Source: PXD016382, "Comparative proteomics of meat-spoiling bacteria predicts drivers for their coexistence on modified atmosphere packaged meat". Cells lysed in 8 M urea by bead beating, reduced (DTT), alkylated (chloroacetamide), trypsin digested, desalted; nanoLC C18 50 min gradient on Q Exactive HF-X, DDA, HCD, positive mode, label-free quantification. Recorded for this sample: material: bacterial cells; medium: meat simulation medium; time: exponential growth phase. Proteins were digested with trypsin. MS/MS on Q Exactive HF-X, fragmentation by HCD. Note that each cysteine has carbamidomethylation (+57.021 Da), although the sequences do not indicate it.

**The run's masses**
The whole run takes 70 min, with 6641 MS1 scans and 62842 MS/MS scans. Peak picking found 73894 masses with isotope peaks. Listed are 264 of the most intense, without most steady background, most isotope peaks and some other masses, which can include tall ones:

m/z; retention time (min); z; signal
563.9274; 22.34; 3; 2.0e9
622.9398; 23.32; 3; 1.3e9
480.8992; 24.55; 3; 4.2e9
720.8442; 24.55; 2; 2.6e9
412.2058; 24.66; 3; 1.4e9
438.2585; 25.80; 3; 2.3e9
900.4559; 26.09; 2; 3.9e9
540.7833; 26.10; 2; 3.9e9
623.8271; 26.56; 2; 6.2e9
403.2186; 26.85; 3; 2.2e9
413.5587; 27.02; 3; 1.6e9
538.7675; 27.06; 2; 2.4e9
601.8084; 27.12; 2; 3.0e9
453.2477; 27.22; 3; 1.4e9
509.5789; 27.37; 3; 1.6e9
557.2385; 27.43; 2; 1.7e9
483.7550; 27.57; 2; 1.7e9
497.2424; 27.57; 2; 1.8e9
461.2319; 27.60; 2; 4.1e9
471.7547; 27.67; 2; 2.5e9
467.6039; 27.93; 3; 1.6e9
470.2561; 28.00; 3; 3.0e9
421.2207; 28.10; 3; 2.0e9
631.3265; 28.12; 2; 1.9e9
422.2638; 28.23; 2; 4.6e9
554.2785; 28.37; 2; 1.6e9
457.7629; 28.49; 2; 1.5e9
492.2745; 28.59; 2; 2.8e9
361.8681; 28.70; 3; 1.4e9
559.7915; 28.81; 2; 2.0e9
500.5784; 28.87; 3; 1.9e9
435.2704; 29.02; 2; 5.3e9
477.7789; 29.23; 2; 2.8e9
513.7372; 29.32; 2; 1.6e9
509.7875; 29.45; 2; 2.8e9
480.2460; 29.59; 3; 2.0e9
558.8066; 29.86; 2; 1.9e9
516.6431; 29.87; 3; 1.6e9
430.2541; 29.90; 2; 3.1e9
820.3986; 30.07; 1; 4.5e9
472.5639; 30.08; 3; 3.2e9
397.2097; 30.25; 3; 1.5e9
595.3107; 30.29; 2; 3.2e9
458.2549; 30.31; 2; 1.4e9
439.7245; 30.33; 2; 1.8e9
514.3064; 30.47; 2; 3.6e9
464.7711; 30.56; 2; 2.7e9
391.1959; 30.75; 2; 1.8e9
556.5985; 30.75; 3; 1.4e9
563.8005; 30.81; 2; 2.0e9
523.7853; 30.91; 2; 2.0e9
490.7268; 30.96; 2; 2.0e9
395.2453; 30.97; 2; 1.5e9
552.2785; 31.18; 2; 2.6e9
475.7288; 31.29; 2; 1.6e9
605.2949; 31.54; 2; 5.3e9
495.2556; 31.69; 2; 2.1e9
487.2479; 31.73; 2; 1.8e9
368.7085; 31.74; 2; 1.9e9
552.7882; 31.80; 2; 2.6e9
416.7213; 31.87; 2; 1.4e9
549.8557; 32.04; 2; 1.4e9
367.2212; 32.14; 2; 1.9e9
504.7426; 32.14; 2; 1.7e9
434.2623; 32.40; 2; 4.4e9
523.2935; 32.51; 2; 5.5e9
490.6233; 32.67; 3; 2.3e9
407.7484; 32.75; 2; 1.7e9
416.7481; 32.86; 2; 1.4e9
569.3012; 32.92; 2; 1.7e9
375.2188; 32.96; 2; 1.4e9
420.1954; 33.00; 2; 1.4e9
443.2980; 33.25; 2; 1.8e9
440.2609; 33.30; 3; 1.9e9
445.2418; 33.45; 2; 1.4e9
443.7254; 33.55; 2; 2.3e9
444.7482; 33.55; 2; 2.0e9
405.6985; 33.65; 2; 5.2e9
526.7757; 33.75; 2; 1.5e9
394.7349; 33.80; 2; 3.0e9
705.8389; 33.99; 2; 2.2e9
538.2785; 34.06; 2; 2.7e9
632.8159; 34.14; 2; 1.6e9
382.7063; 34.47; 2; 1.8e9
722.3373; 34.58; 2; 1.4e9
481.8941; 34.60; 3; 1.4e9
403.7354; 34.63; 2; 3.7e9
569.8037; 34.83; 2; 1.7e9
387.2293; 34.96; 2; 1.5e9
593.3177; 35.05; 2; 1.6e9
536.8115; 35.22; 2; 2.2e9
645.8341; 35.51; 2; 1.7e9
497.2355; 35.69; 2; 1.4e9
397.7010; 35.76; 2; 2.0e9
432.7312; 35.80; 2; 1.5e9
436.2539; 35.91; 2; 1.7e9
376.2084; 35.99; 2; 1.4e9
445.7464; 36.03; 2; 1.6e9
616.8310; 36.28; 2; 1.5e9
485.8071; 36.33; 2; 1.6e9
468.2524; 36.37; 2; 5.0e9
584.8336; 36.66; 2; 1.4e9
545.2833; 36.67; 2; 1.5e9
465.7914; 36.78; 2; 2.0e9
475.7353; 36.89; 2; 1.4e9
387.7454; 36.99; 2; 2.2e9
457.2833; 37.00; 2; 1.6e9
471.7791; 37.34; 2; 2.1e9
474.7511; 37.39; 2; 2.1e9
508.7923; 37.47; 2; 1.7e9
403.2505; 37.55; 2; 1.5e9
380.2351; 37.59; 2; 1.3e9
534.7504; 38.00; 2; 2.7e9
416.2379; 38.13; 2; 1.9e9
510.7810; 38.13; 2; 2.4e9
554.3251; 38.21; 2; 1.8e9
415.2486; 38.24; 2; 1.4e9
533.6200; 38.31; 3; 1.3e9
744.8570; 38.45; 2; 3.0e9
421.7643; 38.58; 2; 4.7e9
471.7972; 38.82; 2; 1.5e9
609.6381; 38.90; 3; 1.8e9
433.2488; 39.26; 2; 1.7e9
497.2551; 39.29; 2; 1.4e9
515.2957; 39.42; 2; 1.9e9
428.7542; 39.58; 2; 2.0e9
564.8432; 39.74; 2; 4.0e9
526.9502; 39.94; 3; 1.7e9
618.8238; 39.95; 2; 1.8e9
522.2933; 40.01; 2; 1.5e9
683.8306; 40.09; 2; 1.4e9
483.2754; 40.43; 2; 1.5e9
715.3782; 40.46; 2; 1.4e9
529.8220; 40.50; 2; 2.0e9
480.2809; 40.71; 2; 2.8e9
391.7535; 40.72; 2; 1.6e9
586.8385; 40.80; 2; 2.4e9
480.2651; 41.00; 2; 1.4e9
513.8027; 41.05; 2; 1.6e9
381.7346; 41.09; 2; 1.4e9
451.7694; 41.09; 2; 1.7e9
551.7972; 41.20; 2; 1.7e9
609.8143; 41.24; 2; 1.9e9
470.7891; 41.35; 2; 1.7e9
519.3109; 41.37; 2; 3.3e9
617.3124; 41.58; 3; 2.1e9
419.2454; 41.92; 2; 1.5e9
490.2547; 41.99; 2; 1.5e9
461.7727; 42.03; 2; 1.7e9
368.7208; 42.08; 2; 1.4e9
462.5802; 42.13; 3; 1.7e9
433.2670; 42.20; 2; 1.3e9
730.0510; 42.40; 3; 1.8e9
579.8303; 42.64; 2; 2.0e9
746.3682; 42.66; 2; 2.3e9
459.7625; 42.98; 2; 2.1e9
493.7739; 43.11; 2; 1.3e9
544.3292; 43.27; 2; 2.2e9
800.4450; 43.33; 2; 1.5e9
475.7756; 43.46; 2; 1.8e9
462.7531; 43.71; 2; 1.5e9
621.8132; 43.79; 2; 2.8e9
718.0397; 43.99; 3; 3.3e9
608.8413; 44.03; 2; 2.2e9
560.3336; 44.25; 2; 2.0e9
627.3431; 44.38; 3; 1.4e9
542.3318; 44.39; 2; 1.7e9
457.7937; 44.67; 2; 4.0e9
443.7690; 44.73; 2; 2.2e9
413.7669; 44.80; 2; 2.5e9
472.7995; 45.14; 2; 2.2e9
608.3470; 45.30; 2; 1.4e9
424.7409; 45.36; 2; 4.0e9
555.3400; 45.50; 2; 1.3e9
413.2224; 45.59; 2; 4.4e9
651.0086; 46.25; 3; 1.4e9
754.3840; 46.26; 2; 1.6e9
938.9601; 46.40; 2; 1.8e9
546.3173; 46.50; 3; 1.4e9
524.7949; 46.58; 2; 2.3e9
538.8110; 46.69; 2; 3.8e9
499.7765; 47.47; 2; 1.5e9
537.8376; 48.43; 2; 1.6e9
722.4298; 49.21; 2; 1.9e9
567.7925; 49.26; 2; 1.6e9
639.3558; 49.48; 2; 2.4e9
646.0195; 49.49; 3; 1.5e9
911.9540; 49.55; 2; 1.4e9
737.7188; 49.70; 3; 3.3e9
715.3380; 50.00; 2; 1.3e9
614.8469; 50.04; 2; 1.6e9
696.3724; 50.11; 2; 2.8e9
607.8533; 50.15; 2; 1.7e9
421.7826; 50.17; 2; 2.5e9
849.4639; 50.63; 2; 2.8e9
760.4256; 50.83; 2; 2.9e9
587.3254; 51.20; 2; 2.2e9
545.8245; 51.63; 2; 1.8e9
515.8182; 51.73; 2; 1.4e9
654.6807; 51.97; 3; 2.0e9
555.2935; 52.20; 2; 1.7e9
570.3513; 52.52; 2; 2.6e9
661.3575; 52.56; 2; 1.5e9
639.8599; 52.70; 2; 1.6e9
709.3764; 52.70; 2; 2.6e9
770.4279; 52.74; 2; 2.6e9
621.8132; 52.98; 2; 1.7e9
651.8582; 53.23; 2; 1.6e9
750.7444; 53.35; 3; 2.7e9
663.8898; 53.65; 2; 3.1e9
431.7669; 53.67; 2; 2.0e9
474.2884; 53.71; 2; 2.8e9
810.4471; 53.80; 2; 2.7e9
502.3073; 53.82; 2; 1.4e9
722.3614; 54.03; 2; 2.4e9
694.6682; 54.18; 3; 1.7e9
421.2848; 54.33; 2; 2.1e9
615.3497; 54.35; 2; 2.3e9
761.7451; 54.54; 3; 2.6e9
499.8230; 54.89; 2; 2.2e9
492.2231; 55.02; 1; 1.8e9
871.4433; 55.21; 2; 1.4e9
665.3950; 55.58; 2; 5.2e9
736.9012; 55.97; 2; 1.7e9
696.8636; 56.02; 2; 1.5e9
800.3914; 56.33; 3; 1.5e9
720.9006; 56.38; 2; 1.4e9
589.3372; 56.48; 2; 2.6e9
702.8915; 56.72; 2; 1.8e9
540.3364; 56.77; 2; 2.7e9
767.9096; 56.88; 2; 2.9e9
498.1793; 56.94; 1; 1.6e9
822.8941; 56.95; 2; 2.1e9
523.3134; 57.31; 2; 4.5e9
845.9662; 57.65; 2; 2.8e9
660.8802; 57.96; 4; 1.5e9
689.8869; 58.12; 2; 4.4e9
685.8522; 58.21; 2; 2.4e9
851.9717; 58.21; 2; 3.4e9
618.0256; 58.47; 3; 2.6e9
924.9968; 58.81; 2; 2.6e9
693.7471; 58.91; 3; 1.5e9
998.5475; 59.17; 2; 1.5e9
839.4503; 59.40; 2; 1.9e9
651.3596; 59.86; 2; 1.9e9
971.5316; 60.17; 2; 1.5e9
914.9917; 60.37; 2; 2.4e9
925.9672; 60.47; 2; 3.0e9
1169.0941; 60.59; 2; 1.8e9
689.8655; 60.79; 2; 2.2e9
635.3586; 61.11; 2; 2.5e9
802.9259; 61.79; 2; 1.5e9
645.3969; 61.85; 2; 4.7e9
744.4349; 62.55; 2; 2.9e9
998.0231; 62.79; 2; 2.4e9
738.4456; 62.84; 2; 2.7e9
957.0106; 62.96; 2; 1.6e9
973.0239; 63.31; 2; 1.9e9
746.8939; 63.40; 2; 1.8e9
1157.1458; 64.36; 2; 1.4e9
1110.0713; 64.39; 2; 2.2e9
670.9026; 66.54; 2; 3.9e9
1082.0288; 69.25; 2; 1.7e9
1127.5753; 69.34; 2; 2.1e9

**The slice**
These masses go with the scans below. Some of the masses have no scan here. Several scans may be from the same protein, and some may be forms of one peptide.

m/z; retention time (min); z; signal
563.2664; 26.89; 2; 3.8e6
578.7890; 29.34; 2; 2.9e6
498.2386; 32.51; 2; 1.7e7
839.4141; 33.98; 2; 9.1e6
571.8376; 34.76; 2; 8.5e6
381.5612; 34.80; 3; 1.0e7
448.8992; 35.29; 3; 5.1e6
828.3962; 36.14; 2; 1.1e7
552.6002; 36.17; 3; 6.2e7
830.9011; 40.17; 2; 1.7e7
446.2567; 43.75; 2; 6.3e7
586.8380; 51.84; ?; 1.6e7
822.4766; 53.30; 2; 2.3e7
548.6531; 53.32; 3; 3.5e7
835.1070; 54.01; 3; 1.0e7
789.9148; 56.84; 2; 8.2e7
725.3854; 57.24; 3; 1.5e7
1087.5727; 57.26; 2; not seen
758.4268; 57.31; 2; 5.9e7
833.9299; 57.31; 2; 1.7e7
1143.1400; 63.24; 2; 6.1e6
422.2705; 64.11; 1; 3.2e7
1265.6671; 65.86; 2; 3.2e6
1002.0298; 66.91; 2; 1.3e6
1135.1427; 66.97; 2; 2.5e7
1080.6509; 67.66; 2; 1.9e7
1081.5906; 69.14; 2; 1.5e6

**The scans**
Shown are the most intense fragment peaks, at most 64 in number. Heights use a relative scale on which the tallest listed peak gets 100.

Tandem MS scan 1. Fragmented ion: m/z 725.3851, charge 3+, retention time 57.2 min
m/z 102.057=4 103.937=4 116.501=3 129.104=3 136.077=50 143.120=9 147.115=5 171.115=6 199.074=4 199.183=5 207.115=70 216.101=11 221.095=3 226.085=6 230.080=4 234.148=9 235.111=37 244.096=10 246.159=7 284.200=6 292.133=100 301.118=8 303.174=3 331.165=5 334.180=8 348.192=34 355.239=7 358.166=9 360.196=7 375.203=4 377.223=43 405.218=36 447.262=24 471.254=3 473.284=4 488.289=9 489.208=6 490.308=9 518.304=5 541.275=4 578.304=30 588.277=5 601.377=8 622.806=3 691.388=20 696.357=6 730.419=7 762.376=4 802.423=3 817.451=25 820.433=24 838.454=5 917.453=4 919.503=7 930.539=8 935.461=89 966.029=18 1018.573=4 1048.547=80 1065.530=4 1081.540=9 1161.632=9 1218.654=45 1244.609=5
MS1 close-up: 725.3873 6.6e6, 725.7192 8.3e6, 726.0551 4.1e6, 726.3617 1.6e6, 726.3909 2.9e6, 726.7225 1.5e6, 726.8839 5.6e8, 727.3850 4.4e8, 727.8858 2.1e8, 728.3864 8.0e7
Peak assignments: imm. E at 102.057; imm. Y at 136.077; a2 at 216.101; b2-H2O at 226.085; b2 at 244.096; y2 at 246.159; internal IDE at 358.166; y3 at 375.203; internal QYL at 405.218; y4 at 488.289; b9^2 at 541.275; y5 at 601.377; b10^2 at 622.806; y6 at 730.419; y7 at 817.451; y8 at 930.539; b8-H2O at 935.461; y16^2 at 966.029; b9 at 1081.540; b10 at 1244.609
Best match: NEPVRIDEQYLSEIIEAR [confident, 98%]

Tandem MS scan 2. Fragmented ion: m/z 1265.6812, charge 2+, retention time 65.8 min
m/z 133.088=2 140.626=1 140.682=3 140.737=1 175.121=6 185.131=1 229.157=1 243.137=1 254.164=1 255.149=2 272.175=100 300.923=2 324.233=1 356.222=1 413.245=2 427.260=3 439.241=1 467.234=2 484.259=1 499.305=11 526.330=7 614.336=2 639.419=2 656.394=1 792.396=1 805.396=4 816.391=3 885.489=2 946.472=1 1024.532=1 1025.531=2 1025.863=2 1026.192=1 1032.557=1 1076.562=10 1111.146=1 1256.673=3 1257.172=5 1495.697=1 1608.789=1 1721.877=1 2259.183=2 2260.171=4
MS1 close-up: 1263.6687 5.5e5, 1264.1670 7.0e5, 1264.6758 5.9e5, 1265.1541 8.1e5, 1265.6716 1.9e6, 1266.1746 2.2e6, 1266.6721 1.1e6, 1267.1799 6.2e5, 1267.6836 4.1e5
Peak assignments: y1 at 175.121; b2 at 243.137; y2-H2O at 254.164; y2-NH3 at 255.149; y2 at 272.175; b3 at 356.222; b4 at 427.260; b5 at 526.330; b6 at 639.419; y5 at 656.394; y16^2 at 946.472; y9 at 1076.562; precursor-H2O^2 at 1256.673; precursor-NH3^2 at 1257.172; b20 at 2259.183; b20 13C at 2260.171
Best match: EIIAVIPEEFVVDGFSEIRDPR [probable, 90%]
Probable second peptide in the scan: ALANNPDILLM(+15.99)DEAFSALDPLNR (2+, m/z 1265.16): b2 at 185.131; b5 at 484.259; y4 at 499.305; y5 at 614.336; y8 at 885.489; y9 at 1032.557

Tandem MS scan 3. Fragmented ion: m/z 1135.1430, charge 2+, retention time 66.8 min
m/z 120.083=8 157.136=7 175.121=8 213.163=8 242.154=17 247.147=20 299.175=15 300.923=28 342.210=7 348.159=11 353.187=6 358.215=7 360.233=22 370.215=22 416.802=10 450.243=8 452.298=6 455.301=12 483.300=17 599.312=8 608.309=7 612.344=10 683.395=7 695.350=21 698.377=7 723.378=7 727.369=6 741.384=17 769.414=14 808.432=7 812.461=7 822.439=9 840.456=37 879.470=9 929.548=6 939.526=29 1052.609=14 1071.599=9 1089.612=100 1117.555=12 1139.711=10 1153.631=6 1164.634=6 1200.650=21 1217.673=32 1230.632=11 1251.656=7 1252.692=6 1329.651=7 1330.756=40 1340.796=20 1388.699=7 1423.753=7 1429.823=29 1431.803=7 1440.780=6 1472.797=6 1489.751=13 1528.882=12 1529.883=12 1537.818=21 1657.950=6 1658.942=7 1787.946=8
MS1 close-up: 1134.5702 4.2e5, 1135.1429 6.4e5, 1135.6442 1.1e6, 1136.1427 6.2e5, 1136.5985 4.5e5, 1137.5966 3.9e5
Peak assignments: internal VL at 213.163; b3 at 242.154; internal GLQ at 299.175; b4-NH3 at 353.187; b4 at 370.215; y4 at 450.243; a5 at 455.301; b5 at 483.300; y6 at 608.309; b6 at 612.344; y7 at 695.350; b7-H2O at 723.378; b7 at 741.384; y8 at 808.432; a8 at 812.461; b8-H2O at 822.439; b8 at 840.456; y9 at 879.470; b9 at 939.526; b10 at 1052.609; y11-H2O at 1071.599; y11 at 1089.612; y12-NH3 at 1200.650; y12 at 1217.673; y13 at 1330.756; y14 at 1429.823; y15 at 1528.882; y15 13C at 1529.883; y16 at 1657.950; y16 13C at 1658.942
Best match: AGLQIEEVVLQPLAISSAAMTK [confident, 99%]

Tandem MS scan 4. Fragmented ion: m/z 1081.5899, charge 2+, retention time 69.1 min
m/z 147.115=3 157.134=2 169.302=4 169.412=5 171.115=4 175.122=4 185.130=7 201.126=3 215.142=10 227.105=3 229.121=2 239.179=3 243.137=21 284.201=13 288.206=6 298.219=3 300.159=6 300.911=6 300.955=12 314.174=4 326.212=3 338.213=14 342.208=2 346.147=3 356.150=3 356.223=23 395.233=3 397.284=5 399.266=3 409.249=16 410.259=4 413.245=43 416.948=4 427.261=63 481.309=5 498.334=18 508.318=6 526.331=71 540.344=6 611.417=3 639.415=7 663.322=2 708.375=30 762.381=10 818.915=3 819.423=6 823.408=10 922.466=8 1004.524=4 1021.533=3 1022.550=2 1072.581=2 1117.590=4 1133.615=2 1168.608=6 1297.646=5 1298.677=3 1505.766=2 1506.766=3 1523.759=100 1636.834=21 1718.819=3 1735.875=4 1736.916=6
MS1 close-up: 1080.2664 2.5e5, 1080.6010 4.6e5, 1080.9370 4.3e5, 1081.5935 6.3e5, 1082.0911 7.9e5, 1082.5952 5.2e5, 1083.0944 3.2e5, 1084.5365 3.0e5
Relative to scan 2, the neutral mass is about 368.18 Da lighter. Shared peaks include scan 2's b2, b3, b4, b5, b6 and y1. Moved by the same mass, divided by the ion's charge: scan 2's y5 to 288.206 (y2 here), y9 to 708.375 (y6 here), y16^2 to 762.381 (y13^2 here).
Peak assignments: internal IA-CO at 157.134; internal AV at 171.115; y1 at 175.122; internal IA at 185.130; a2 at 215.142; internal PE at 227.105; b2 at 243.137; internal IAV at 284.201; y2 at 288.206; internal VVD at 314.174; b3-H2O at 338.213; internal PEE at 356.150; b3 at 356.223; internal IIAV at 397.284; a4 at 399.266; b4-H2O at 409.249; b4 at 427.261; a5 at 498.334; b5-H2O at 508.318; b5 at 526.331; a6 at 611.417; b6 at 639.415; y6 at 708.375; y13^2 at 762.381; y14^2 at 818.915; y7 at 823.408; y8 at 922.466; y9-NH3 at 1004.524; y9 at 1021.533; precursor-H2O^2 at 1072.581; y10 at 1168.608; y11 at 1297.646; y13-H2O at 1505.766; y13-H2O 13C at 1506.766; y13 at 1523.759; y14 at 1636.834; y15 at 1735.875
Best match: EIIAVIPEEFVVDGFSEIR [confident, 99%]

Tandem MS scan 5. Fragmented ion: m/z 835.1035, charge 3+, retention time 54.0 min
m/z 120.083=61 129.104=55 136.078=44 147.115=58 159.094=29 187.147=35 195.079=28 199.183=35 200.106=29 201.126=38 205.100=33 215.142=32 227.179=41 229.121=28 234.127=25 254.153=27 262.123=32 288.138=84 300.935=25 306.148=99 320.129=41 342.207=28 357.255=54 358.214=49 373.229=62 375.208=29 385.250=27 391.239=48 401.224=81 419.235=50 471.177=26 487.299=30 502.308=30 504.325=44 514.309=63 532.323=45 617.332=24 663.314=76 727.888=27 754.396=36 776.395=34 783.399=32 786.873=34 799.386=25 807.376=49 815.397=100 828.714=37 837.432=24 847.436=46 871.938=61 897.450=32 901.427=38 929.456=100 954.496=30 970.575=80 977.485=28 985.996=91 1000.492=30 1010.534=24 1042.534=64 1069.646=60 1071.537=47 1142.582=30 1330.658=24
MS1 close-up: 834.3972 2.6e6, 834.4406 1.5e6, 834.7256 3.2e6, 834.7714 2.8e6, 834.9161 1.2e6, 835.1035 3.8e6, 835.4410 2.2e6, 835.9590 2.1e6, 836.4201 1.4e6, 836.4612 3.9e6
Peak assignments: imm. F at 120.083; y1-H2O at 129.104; y1 at 147.115; internal TI-CO at 187.147; internal IL-CO at 199.183; internal ID-CO at 201.126; b2 at 205.100; internal TI at 215.142; internal IL at 227.179; internal ID at 229.121; b3-H2O at 288.138; b3 at 306.148; internal LID at 342.207; internal GTIL at 385.250; a4 at 391.239; b4-H2O at 401.224; b4 at 419.235; y4 at 502.308; a5 at 504.325; b5-H2O at 514.309; b5 at 532.323; y5 at 617.332; y6 at 754.396; y16-CH4SO^2 at 783.399; y16^2 at 815.397; y7-CH4SO at 837.432; y17^2 at 871.938; y18-CH4SO^2 at 897.450; y7 at 901.427; y18^2 at 929.456; y19-NH3^2 at 977.485; y19^2 at 985.996; y8 at 1000.492; y20-CH4SO^2 at 1010.534; y20^2 at 1042.534; y9 at 1071.537; y10 at 1142.582; y12 at 1330.658
Best match: FGTILIDLGGGQSTAAVM(+15.99)HDNQLK with an M+1 precursor [confident, 99%]

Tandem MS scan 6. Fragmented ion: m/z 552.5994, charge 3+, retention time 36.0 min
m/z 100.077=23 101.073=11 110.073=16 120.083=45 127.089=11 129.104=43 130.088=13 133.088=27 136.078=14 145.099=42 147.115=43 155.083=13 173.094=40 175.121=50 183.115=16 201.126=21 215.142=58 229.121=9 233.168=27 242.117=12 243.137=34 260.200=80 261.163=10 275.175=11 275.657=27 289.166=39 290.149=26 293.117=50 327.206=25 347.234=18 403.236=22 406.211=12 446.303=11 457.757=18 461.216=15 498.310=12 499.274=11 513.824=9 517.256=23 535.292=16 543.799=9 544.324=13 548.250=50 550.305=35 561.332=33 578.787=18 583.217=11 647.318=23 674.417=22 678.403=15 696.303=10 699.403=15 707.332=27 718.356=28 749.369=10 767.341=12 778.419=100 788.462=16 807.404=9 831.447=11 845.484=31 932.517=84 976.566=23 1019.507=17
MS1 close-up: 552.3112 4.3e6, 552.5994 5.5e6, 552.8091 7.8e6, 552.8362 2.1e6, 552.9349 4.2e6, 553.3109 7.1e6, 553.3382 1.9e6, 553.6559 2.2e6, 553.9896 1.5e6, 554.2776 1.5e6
Peak assignments: imm. H at 110.073; y1 at 175.121; a2 at 215.142; b2 at 243.137; y2 at 289.166; y4 at 461.216; y5 at 548.250; y11^2 at 578.787; internal PCHGM at 583.217; y6 at 647.318; internal PCHGMI at 696.303; y13^2 at 707.332; y7 at 718.356; y8 at 831.447; y10 at 1019.507
Best match: IEPCHGMIAVSGDNR [confident, 99%]
Probable second peptide in the scan: ATSGNIDVTVK (2+, m/z 552.81): y1 at 147.115; b2 at 173.094; y3 at 347.234; y4 at 446.303; y5 at 561.332; y6 at 674.417; y7 at 788.462; y8 at 845.484; y9 at 932.517

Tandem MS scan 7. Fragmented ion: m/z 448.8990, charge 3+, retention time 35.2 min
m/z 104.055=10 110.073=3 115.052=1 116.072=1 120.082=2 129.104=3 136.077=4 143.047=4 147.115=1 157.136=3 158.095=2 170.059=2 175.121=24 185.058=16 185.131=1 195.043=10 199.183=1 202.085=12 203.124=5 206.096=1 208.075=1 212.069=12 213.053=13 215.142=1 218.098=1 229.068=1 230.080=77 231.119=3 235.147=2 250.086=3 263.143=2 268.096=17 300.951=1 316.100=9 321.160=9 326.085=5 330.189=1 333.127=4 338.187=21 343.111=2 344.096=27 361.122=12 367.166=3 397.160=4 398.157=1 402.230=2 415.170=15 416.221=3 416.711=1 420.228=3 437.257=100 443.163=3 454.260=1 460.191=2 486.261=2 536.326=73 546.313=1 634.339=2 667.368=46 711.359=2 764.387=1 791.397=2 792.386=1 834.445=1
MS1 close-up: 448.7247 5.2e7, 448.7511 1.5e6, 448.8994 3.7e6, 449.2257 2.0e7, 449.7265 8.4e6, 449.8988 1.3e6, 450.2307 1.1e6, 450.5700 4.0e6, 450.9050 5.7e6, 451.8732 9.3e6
Peak assignments: imm. M at 104.055; imm. H at 110.073; y1 at 147.115; a2 at 215.142; y4 at 402.230; y9^2 at 486.261; y8 at 834.445
Best match: LEMHATM(+15.99)ITGPK [probable, 85%]

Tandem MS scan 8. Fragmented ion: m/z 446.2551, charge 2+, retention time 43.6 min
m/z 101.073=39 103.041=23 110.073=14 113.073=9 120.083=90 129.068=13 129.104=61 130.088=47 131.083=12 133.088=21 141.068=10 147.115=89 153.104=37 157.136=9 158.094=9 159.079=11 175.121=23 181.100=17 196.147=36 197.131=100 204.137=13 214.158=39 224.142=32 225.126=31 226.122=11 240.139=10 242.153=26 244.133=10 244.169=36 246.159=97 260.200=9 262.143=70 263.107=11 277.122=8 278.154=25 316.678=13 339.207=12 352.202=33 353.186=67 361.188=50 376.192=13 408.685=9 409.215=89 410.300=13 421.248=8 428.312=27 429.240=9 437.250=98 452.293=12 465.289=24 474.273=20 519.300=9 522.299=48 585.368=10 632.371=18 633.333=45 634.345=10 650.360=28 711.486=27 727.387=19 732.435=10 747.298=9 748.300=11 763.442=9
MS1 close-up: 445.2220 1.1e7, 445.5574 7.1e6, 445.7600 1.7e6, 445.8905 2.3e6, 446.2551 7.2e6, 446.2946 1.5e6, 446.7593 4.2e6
Peak assignments: a1 at 101.073; imm. F at 120.083; y1-H2O at 129.104; y1-NH3 at 130.088; y1 at 147.115; a2 at 214.158; b2-H2O at 224.142; b2-NH3 at 225.126; b2 at 242.153; y2-H2O at 244.133; y2 at 262.143; internal FD at 263.107; y5-H2O^2 at 316.678; b3-H2O at 352.202; b3-NH3 at 353.186; internal IFD at 376.192; y3 at 409.215; precursor-H2O^2 at 437.250; b4-H2O at 465.289; y4 at 522.299; y5-NH3 at 633.333; y5 at 650.360; b6-H2O at 727.387; y6 at 763.442
Best match: QLQIFDK [confident, 99%]

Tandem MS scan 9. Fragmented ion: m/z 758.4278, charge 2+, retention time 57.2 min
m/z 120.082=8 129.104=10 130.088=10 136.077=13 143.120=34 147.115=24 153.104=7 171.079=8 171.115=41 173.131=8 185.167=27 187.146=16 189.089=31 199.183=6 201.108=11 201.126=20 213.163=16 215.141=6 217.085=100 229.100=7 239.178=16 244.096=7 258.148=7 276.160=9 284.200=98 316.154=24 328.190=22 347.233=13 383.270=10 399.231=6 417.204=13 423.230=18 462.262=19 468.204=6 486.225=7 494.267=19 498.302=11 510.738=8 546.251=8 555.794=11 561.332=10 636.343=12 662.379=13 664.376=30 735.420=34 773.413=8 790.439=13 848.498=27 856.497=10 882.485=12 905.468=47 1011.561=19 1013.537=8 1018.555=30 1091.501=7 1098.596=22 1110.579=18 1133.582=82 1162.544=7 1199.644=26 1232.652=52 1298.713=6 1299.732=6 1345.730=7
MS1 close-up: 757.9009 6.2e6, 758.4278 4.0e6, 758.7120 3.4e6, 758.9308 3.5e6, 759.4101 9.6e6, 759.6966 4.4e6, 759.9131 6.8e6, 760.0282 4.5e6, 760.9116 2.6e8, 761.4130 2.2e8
Peak assignments: y1-H2O at 129.104; y1-NH3 at 130.088; a2 at 143.120; y1 at 147.115; b2-H2O at 153.104; b2 at 171.115; internal TV-CO at 173.131; internal IV-CO at 185.167; internal TV at 201.126; internal IV at 213.163; internal DQ at 244.096; b3 at 284.200; internal IVD at 328.190; y3 at 347.233; b4 at 383.270; y4 at 462.262; b5 at 498.302; y5 at 561.332; y6 at 662.379; y7-NH3 at 773.413; y7 at 790.439; y8 at 905.468; y9 at 1018.555; y10 at 1133.582; y11 at 1232.652; y12 at 1345.730
Best match: GIIVDIDQTVDSIK [confident, 99%]
Probable second peptide in the scan: SEVTSYIAGLAFEK (2+, m/z 757.91): b2 at 217.085; y2 at 276.160; b3 at 316.154; b4 at 417.204; y3 at 423.230; y4 at 494.267; y6 at 664.376; y8 at 848.498; y9 at 1011.561; y10 at 1098.596; y11 at 1199.644; y12 at 1298.713

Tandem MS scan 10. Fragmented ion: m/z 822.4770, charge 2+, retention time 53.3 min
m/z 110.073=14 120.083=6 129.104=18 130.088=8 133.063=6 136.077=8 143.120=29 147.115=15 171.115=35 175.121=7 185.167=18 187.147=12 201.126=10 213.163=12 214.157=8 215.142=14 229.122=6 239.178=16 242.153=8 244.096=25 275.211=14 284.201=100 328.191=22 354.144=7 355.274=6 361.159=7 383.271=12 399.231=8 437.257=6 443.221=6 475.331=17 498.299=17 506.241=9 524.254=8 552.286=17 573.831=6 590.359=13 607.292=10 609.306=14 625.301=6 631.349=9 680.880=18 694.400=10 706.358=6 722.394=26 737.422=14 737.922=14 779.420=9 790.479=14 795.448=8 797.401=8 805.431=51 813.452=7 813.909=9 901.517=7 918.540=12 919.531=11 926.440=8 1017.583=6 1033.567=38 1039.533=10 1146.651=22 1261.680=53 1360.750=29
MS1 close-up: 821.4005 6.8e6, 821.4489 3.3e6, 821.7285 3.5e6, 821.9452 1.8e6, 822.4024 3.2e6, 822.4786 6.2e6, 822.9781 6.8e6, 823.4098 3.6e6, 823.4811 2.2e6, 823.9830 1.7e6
Compared with scan 9, this peptide measures about 128.10 Da heavier. The peaks in common include scan 9's b2, b3, b4, b5 and y1. Moved by the same mass: that scan's y3 to 475.331 (y4 here), y4 to 590.359 (y5 here), y6 to 790.479 (y7 here), y7 to 918.540 (y8 here), y8 to 1033.567 (y9 here).
Peak assignments: y1-H2O at 129.104; y1-NH3 at 130.088; a2 at 143.120; y1 at 147.115; b2 at 171.115; internal IV-CO at 185.167; internal TV at 201.126; internal IV at 213.163; internal DI at 229.122; internal DQ at 244.096; y2 at 275.211; b3 at 284.201; internal IVD at 328.191; a4 at 355.274; b4 at 383.271; internal VDID at 443.221; y4 at 475.331; b5 at 498.299; y10^2 at 573.831; y5 at 590.359; y11^2 at 631.349; y12^2 at 680.880; y13^2 at 737.422; y13^2 13C at 737.922; y7 at 790.479; y8-NH3 at 901.517; y8 at 918.540; y9 at 1033.567; y10 at 1146.651; y11 at 1261.680; y12 at 1360.750
Best match: GIIVDIDQTVDSIKK [confident, 99%]

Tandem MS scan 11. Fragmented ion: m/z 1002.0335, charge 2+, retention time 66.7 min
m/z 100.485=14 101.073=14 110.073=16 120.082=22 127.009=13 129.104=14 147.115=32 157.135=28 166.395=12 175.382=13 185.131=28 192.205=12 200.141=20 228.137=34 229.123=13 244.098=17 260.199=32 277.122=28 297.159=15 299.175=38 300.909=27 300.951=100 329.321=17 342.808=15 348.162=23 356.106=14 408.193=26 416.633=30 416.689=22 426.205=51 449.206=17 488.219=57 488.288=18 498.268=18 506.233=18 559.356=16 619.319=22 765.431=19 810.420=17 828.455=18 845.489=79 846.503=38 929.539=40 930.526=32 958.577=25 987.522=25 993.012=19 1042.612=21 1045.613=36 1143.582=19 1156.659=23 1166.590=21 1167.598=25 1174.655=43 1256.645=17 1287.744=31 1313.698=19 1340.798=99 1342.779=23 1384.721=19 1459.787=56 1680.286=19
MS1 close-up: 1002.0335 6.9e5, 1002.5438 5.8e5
Peak assignments: -
Best match: not identified

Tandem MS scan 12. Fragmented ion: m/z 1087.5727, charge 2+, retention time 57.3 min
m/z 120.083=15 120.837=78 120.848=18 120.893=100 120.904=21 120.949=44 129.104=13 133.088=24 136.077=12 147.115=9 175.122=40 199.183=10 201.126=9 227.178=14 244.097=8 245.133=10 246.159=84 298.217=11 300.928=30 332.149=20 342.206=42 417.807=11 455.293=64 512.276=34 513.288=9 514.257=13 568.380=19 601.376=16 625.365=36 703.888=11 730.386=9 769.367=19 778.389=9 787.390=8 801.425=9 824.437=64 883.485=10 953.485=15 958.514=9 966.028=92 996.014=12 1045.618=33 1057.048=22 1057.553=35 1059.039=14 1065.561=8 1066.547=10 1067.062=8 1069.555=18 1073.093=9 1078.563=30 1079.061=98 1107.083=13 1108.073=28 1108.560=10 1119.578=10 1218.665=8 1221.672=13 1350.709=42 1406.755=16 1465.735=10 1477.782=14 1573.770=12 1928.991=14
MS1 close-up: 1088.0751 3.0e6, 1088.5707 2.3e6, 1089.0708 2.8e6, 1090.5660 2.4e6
Same neutral mass as scan 1, at another charge and at about the same time. Shared peaks include that scan's b2, y2, y5 and y16^2.
Peak assignments: imm. Y at 136.077; y1 at 175.122; b2 at 244.097; y2 at 246.159; y5 at 601.376; b13-H2O^2 at 778.389; b13^2 at 787.390; b7 at 824.437; b8 at 953.485; y16^2 at 966.028; precursor-H2O^2 at 1078.563; precursor-NH3^2 at 1079.061; y10 at 1221.672; y11 at 1350.709; y12 at 1465.735; b13 at 1573.770; b16 at 1928.991
Best match: NEPVRIDEQYLSEIIEAR [probable, 90%]

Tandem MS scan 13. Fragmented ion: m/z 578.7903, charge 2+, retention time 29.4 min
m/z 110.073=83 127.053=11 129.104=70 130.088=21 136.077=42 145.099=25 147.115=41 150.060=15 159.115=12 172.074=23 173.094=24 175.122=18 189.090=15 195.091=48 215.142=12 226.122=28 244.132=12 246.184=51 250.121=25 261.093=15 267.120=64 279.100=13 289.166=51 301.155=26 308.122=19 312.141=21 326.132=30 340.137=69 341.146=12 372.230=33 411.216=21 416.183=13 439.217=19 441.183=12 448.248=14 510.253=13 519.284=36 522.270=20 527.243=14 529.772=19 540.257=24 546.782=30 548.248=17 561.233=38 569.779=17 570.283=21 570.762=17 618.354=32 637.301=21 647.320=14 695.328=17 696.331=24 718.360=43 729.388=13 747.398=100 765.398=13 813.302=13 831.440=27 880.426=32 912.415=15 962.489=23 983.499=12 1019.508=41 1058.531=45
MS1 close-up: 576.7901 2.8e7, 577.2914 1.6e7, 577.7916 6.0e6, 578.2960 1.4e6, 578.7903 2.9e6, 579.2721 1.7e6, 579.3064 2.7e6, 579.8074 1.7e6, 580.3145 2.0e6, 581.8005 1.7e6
Relative to scan 6, the neutral mass is about 499.21 Da lighter. Shared peaks include that scan's y1, y2, y5, y6, y7, y8 and y10.
Peak assignments: imm. H at 110.073; y1 at 175.122; b2 at 195.091; internal VSG-H2O at 226.122; internal VSG at 244.132; y2 at 289.166; b3-H2O at 308.122; b3 at 326.132; b4 at 439.217; b5 at 510.253; y5 at 548.248; precursor-H2O^2 at 569.779; precursor-NH3^2 at 570.283; y6 at 647.320; y7 at 718.360; y8 at 831.440; y9 at 962.489; y10 at 1019.508
Best match: HGMIAVSGDNR [confident, 99%]

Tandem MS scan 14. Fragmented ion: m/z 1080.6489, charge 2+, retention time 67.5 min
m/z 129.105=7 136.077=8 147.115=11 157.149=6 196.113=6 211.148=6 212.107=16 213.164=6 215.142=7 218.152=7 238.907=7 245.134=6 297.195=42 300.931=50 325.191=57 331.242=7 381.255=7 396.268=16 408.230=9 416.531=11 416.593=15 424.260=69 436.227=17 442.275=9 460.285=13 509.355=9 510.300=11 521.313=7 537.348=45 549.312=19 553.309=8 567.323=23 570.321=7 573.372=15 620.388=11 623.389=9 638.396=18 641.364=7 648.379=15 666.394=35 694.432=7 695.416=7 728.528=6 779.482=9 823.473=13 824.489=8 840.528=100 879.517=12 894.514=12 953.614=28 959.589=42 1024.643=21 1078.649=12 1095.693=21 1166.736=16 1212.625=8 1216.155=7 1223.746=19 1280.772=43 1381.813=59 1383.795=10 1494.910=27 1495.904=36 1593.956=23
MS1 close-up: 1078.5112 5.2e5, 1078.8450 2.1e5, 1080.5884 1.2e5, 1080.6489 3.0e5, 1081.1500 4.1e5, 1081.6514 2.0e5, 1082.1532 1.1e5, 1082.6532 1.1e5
Peak assignments: y1-H2O at 129.105; y1 at 147.115; internal LP at 211.148; internal PGG at 212.107; internal IV at 213.164; a2 at 215.142; y2 at 218.152; internal LPGG at 325.191; y3 at 331.242; internal LPGL at 381.255; internal PGGIV at 424.260; b5-H2O at 436.227; y4-H2O at 442.275; y4 at 460.285; internal PGLIE at 510.300; internal PGGIVI at 537.348; b6-H2O at 549.312; b6 at 567.323; y5 at 573.372; internal PGLIEL at 623.389; a7 at 638.396; b7-H2O at 648.379; b7 at 666.394; b8 at 779.482; y8 at 840.528; y9 at 953.614; y21^2 at 959.589; y10 at 1024.643; y11-NH3 at 1078.649; y11 at 1095.693; y12 at 1166.736; y13 at 1223.746; y14 at 1280.772; y15 at 1381.813; y16 at 1494.910; y16 13C at 1495.904; y17 at 1593.956
Best match: ELPGGIVITGGAAALPGLIELAK [confident, 99%]

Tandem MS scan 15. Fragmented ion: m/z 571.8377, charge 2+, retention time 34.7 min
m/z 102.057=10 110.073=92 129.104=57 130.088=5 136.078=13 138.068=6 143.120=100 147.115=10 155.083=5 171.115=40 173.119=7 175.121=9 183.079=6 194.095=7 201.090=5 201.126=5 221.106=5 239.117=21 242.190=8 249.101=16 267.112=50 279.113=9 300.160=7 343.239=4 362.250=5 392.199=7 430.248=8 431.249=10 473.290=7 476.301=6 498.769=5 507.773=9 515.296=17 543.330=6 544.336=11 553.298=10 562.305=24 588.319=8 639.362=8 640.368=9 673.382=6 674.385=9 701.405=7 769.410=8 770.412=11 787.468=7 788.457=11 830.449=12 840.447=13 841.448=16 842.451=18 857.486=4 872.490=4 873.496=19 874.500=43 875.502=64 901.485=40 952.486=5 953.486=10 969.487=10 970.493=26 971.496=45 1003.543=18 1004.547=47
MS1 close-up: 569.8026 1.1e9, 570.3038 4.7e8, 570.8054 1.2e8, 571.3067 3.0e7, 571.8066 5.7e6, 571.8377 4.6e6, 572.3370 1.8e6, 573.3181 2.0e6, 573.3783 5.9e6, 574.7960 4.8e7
Peak assignments: imm. E at 102.057; y1 at 175.121; b2 at 242.190; y5 at 473.290; y10^2 at 515.296; y6 at 588.319; y7 at 701.405; y8 at 830.449; y9 at 901.485
Best match: IKAELDAVGAR [probable, 90%]

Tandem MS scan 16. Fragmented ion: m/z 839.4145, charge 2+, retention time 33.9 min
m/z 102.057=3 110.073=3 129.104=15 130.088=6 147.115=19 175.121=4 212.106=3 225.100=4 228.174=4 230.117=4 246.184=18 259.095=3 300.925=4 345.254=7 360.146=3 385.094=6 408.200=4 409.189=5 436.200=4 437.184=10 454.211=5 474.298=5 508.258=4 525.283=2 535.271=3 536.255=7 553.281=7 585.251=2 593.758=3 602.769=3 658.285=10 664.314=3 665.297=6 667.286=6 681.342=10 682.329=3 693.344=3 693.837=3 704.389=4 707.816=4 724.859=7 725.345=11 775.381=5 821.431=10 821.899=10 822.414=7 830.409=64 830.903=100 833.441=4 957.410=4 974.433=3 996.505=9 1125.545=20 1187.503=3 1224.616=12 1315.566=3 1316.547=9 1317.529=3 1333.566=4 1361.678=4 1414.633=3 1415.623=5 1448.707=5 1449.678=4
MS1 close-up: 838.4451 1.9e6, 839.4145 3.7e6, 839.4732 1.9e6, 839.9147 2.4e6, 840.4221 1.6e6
Peak assignments: imm. E at 102.057; imm. H at 110.073; y1-H2O at 129.104; y1-NH3 at 130.088; y1 at 147.115; b2-H2O at 212.106; internal SH at 225.100; y2-H2O at 228.174; b2 at 230.117; y2 at 246.184; internal EE at 259.095; y3 at 345.254; internal ETE at 360.146; b4-H2O at 436.200; b4-NH3 at 437.184; b4 at 454.211; y4 at 474.298; a5 at 525.283; b5-H2O at 535.271; b5-NH3 at 536.255; b5 at 553.281; b10-H2O^2 at 593.758; b10^2 at 602.769; b11-H2O^2 at 658.285; b6-H2O at 664.314; b6-NH3 at 665.297; b11^2 at 667.286; y11^2 at 681.342; b6 at 682.329; y6 at 704.389; b12-H2O^2 at 707.816; y12^2 at 724.859; y13^2 at 775.381; precursor-H2O^2 at 830.409; precursor-NH3^2 at 830.903; y7 at 833.441; b8-NH3 at 957.410; b8 at 974.433; y8 at 996.505; y9 at 1125.545; b10-NH3 at 1187.503; y10 at 1224.616; b11-H2O at 1315.566; b11-NH3 at 1316.547; b11 at 1333.566; y11 at 1361.678; b12-H2O at 1414.633; b12-NH3 at 1415.623; y12 at 1448.707
Best match: QTSHVEYETEEVVK [confident, 99%]

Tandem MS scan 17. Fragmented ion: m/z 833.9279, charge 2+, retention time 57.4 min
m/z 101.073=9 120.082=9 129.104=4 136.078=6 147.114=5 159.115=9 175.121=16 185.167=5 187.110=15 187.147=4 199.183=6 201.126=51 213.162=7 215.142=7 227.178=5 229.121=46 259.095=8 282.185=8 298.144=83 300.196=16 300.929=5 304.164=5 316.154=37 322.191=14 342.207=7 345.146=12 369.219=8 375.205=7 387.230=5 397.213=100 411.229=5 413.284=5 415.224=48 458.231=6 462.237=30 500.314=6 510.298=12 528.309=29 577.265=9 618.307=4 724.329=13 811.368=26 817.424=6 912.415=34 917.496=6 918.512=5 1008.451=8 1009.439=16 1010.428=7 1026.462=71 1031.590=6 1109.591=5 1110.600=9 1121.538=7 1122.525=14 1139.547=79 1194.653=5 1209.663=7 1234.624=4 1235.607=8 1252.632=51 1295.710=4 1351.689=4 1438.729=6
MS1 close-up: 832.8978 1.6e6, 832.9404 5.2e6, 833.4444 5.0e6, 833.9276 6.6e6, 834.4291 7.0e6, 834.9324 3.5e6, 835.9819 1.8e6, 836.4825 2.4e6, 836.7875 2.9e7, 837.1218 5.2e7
Peak assignments: imm. F at 120.082; internal SV-CO at 159.115; y1 at 175.121; internal VI-CO at 185.167; internal SV at 187.110; internal IL-CO at 199.183; a2 at 201.126; internal VI at 213.162; internal IL at 227.178; b2 at 229.121; internal ISV-H2O at 282.185; b3-H2O at 298.144; internal ISV at 300.196; y2 at 304.164; b3 at 316.154; y3 at 375.205; a4 at 387.230; b4-H2O at 397.213; internal ISVI at 413.284; b4 at 415.224; y4 at 462.237; a5 at 500.314; b5-H2O at 510.298; b5 at 528.309; y5 at 577.265; y11-NH3^2 at 618.307; y6 at 724.329; y7 at 811.368; y8 at 912.415; y9-H2O at 1008.451; y9-NH3 at 1009.439; y9 at 1026.462; y10-H2O at 1121.538; y10-NH3 at 1122.525; y10 at 1139.547; y11-H2O at 1234.624; y11-NH3 at 1235.607; y11 at 1252.632; y13 at 1438.729
Best match: DISVILNTSFDSAER [confident, 99%]

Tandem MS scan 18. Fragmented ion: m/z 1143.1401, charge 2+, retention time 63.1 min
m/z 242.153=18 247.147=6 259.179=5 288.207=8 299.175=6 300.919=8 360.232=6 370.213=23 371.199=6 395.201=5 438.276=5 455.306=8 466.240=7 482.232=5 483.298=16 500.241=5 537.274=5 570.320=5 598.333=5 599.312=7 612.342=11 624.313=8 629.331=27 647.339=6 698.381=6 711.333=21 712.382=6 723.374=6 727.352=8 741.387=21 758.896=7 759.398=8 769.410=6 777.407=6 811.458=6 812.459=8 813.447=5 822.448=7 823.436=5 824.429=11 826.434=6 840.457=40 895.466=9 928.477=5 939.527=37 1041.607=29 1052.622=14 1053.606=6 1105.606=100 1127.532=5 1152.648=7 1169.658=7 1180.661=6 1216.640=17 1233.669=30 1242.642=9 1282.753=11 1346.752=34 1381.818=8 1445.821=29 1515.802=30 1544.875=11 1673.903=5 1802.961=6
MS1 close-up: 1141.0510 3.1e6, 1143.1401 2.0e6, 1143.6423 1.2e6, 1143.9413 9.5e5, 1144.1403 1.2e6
Relative to scan 3, the neutral mass is about 15.99 Da heavier. Shared peaks include that scan's b3, b4, b5, b6, b7, b8 and b9. Shifted by that mass: that scan's y4 to 466.240, y6 to 624.313, y8 to 824.429, y9 to 895.466, y11 to 1105.606.
Peak assignments: b3 at 242.153; internal GLQ at 299.175; b4 at 370.213; internal QIE at 371.199; y3 at 395.201; internal VLQP at 438.276; a5 at 455.306; y4 at 466.240; b5 at 483.298; internal QIEE at 500.241; y5 at 537.274; b6 at 612.342; y6 at 624.313; y7-CH4SO at 647.339; b7-H2O at 723.374; b7 at 741.387; a8 at 812.459; b8-H2O at 822.448; b8-NH3 at 823.436; y8 at 824.429; b8 at 840.457; y9 at 895.466; b9 at 939.527; y11-CH4SO at 1041.607; y11 at 1105.606; y12-NH3 at 1216.640; y12 at 1233.669; y13-CH4SO at 1282.753; y13 at 1346.752; y14-CH4SO at 1381.818; y14 at 1445.821
Best match: AGLQIEEVVLQPLAISSAAM(+15.99)TK [confident, 99%]

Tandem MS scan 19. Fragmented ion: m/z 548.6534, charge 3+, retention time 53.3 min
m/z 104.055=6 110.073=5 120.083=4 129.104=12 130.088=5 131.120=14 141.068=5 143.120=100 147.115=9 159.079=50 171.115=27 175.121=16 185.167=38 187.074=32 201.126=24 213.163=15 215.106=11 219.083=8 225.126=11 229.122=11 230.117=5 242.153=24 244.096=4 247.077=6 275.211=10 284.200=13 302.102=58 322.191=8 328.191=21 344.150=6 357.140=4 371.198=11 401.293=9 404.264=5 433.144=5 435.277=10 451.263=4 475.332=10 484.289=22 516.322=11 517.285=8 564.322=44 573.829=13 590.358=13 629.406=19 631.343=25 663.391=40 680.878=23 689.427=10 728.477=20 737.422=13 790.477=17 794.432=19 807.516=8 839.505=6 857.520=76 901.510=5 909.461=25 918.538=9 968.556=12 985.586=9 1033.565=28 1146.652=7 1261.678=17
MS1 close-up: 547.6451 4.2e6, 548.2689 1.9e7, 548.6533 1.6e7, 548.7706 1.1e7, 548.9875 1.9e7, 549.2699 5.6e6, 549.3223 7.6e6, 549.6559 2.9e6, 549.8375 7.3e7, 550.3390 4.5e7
Same neutral mass as scan 10, in a different charge state and at about the same time. The peaks in common include that scan's y8, y9, y10, y10^2, y11, y11^2, y12^2 and y13^2.
Peak assignments: y1-H2O at 129.104; y1-NH3 at 130.088; a2 at 143.120; y1 at 147.115; b2 at 171.115; y2 at 275.211; b3 at 284.200; internal IVD at 328.191; internal DID at 344.150; y8-NH3^2 at 451.263; y4 at 475.332; y9^2 at 517.285; y10^2 at 573.829; y5 at 590.358; y11^2 at 631.343; y12^2 at 680.878; y6 at 689.427; y13^2 at 737.422; y7 at 790.477; y8-NH3 at 901.510; y8 at 918.538; y9 at 1033.565; y10 at 1146.652; y11 at 1261.678
Best match: GIIVDIDQTVDSIKK [confident, 99%]

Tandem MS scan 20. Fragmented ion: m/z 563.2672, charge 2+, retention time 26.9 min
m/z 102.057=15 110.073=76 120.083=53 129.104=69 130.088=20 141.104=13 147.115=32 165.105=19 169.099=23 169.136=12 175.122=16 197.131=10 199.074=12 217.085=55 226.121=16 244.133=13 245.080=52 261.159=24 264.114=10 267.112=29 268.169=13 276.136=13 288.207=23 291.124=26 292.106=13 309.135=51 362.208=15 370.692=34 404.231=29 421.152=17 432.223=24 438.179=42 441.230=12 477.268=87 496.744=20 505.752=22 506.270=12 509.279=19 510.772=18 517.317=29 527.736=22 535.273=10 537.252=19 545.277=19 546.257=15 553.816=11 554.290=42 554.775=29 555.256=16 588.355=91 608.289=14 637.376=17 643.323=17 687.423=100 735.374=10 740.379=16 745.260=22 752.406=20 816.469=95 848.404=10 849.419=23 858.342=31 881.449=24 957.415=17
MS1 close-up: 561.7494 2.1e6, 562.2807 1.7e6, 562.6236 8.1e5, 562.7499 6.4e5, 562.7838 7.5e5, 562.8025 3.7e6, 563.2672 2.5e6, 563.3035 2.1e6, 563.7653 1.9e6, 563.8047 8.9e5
Peak assignments: imm. E at 102.057; imm. F at 120.083; y1-H2O at 129.104; y1-NH3 at 130.088; y1 at 147.115; a2 at 217.085; y2-NH3 at 244.133; b2 at 245.080; y2 at 261.159; y3 at 362.208; y7-H2O^2 at 432.223; y7^2 at 441.230; y8-H2O^2 at 496.744; y8^2 at 505.752; y4 at 509.279; y5 at 637.376; y6-NH3 at 735.374; y6 at 752.406; y7 at 881.449
Best match: N(+0.98)EEDKFTNK [confident, 99%]

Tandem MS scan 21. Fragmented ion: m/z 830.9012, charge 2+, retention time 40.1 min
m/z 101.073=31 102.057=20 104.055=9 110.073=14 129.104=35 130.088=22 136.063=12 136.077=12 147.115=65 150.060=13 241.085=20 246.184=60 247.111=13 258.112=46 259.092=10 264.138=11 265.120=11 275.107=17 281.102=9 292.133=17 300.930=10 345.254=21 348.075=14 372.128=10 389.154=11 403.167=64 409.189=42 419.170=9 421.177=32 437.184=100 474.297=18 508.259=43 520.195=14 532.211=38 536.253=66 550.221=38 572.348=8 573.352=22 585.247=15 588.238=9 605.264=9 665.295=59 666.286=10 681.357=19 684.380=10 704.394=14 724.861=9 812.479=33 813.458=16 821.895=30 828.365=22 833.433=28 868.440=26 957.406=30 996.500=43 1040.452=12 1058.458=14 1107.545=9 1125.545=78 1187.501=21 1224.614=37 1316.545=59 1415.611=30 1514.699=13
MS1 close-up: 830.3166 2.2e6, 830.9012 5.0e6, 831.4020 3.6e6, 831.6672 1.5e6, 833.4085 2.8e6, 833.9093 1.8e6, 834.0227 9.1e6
Against scan 16, the neutral mass is about 17.03 Da lighter. The peaks in common include scan 16's y3, y4, y6, y7, y8, y9, y10 and y12^2. Moved by the same mass: scan 16's b4 to 437.184, b5 to 536.253, b6 to 665.295, b8 to 957.406, b11 to 1316.545.
Peak assignments: imm. Q at 101.073; imm. E at 102.057; imm. H at 110.073; y1-H2O at 129.104; y1-NH3 at 130.088; imm. Y at 136.077; y1 at 147.115; y2 at 246.184; y3 at 345.254; a4 at 409.189; b4-H2O at 419.170; b4 at 437.184; y4 at 474.297; a5 at 508.259; b5 at 536.253; b10-H2O^2 at 585.247; b6 at 665.295; y6 at 704.394; y12^2 at 724.861; precursor-H2O^2 at 821.895; b7 at 828.365; y7 at 833.433; b8 at 957.406; y8 at 996.500; b9-H2O at 1040.452; b9 at 1058.458; y9-H2O at 1107.545; y9 at 1125.545; b10 at 1187.501; y10 at 1224.614; b11 at 1316.545; b12 at 1415.611
Best match: (-17.03)-QTSHVEYETEEVVK [confident, 99%]

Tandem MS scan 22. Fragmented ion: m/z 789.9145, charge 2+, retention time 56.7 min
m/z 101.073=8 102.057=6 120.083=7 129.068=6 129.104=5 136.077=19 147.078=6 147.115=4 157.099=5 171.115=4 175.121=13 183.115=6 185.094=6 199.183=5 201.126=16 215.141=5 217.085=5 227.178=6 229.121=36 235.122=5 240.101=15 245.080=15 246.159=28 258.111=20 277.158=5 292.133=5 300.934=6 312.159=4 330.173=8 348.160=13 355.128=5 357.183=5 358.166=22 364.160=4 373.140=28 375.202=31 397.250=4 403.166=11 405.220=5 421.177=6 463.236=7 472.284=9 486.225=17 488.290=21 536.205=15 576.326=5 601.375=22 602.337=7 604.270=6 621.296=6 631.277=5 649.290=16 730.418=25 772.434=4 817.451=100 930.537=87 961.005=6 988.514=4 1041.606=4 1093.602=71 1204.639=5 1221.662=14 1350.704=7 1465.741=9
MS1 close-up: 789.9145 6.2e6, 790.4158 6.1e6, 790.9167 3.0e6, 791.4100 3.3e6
Relative to scan 12, the neutral mass is about 595.32 Da lighter. The peaks in common include that scan's y1, y2, y5, y10, y11 and y12. Shifted by that mass: scan 12's b7 to 229.121 (b2 here), b8 to 358.166 (b3 here).
Peak assignments: imm. Q at 101.073; imm. E at 102.057; imm. Y at 136.077; y1 at 175.121; internal II-CO at 199.183; a2 at 201.126; internal SE at 217.085; internal II at 227.178; b2 at 229.121; internal EQ-H2O at 240.101; internal DE at 245.080; y2 at 246.159; internal EQ at 258.111; internal YL at 277.158; internal QY at 292.133; a3 at 330.173; internal DEQ-H2O at 355.128; b3 at 358.166; internal DEQ at 373.140; y3 at 375.202; internal EQY-H2O at 403.166; internal QYL at 405.220; internal EQY at 421.177; b4 at 486.225; y4 at 488.290; internal DEQY at 536.205; y5 at 601.375; a5 at 621.296; b5-H2O at 631.277; b5 at 649.290; y6 at 730.418; y7 at 817.451; y8 at 930.537; y9 at 1093.602; y10-NH3 at 1204.639; y10 at 1221.662; y11 at 1350.704; y12 at 1465.741
Best match: IDEQYLSEIIEAR [confident, 99%]

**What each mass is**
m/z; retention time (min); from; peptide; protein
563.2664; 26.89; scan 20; N(+0.98)EEDKFTNK; ftsA
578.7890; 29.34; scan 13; HGMIAVSGDNR; ftsA
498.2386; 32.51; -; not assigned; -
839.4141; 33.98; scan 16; QTSHVEYETEEVVK; ftsA
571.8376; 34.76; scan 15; IKAELDAVGAR; ftsA
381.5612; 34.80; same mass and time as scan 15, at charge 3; IKAELDAVGAR; ftsA
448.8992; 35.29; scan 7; LEMHATM(+15.99)ITGPK; ftsA
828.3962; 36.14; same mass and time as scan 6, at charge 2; IEPCHGMIAVSGDNR; ftsA
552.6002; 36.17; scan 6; IEPCHGMIAVSGDNR; ftsA
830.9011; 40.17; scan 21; (-17.03)-QTSHVEYETEEVVK; ftsA
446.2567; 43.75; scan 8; QLQIFDK; ftsA
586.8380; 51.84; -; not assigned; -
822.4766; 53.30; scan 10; GIIVDIDQTVDSIKK; ftsA
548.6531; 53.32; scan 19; GIIVDIDQTVDSIKK; ftsA
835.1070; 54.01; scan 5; FGTILIDLGGGQSTAAVM(+15.99)HDNQLK with an M+1 precursor; ftsA
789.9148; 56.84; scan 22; IDEQYLSEIIEAR; ftsA
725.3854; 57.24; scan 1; NEPVRIDEQYLSEIIEAR; ftsA
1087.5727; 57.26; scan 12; NEPVRIDEQYLSEIIEAR; ftsA
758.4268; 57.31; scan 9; GIIVDIDQTVDSIK; ftsA
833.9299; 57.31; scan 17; DISVILNTSFDSAER; ftsA
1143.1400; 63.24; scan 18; AGLQIEEVVLQPLAISSAAM(+15.99)TK; ftsA
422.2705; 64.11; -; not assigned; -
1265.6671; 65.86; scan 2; EIIAVIPEEFVVDGFSEIRDPR; ftsA
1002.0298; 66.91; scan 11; not assigned; -
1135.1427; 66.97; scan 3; AGLQIEEVVLQPLAISSAAMTK; ftsA
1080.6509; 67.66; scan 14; ELPGGIVITGGAAALPGLIELAK; ftsA
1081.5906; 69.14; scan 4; EIIAVIPEEFVVDGFSEIR; ftsA

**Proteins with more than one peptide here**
- Scans 1, 2, 3, 4, 5, 6, 7, 8, 9, 10, 12, 13, 14, 15, 16, 17, 18, 19, 20, 21 and 22: 17 peptides of Cell division protein FtsA (ftsA, A0AAW9K7F0). These scans cover residues 45-59, 86-100, 124-145, 152-163, 176-197, 202-225, 240-254, 281-339, 398-411 and 420-428 of its 438 residues.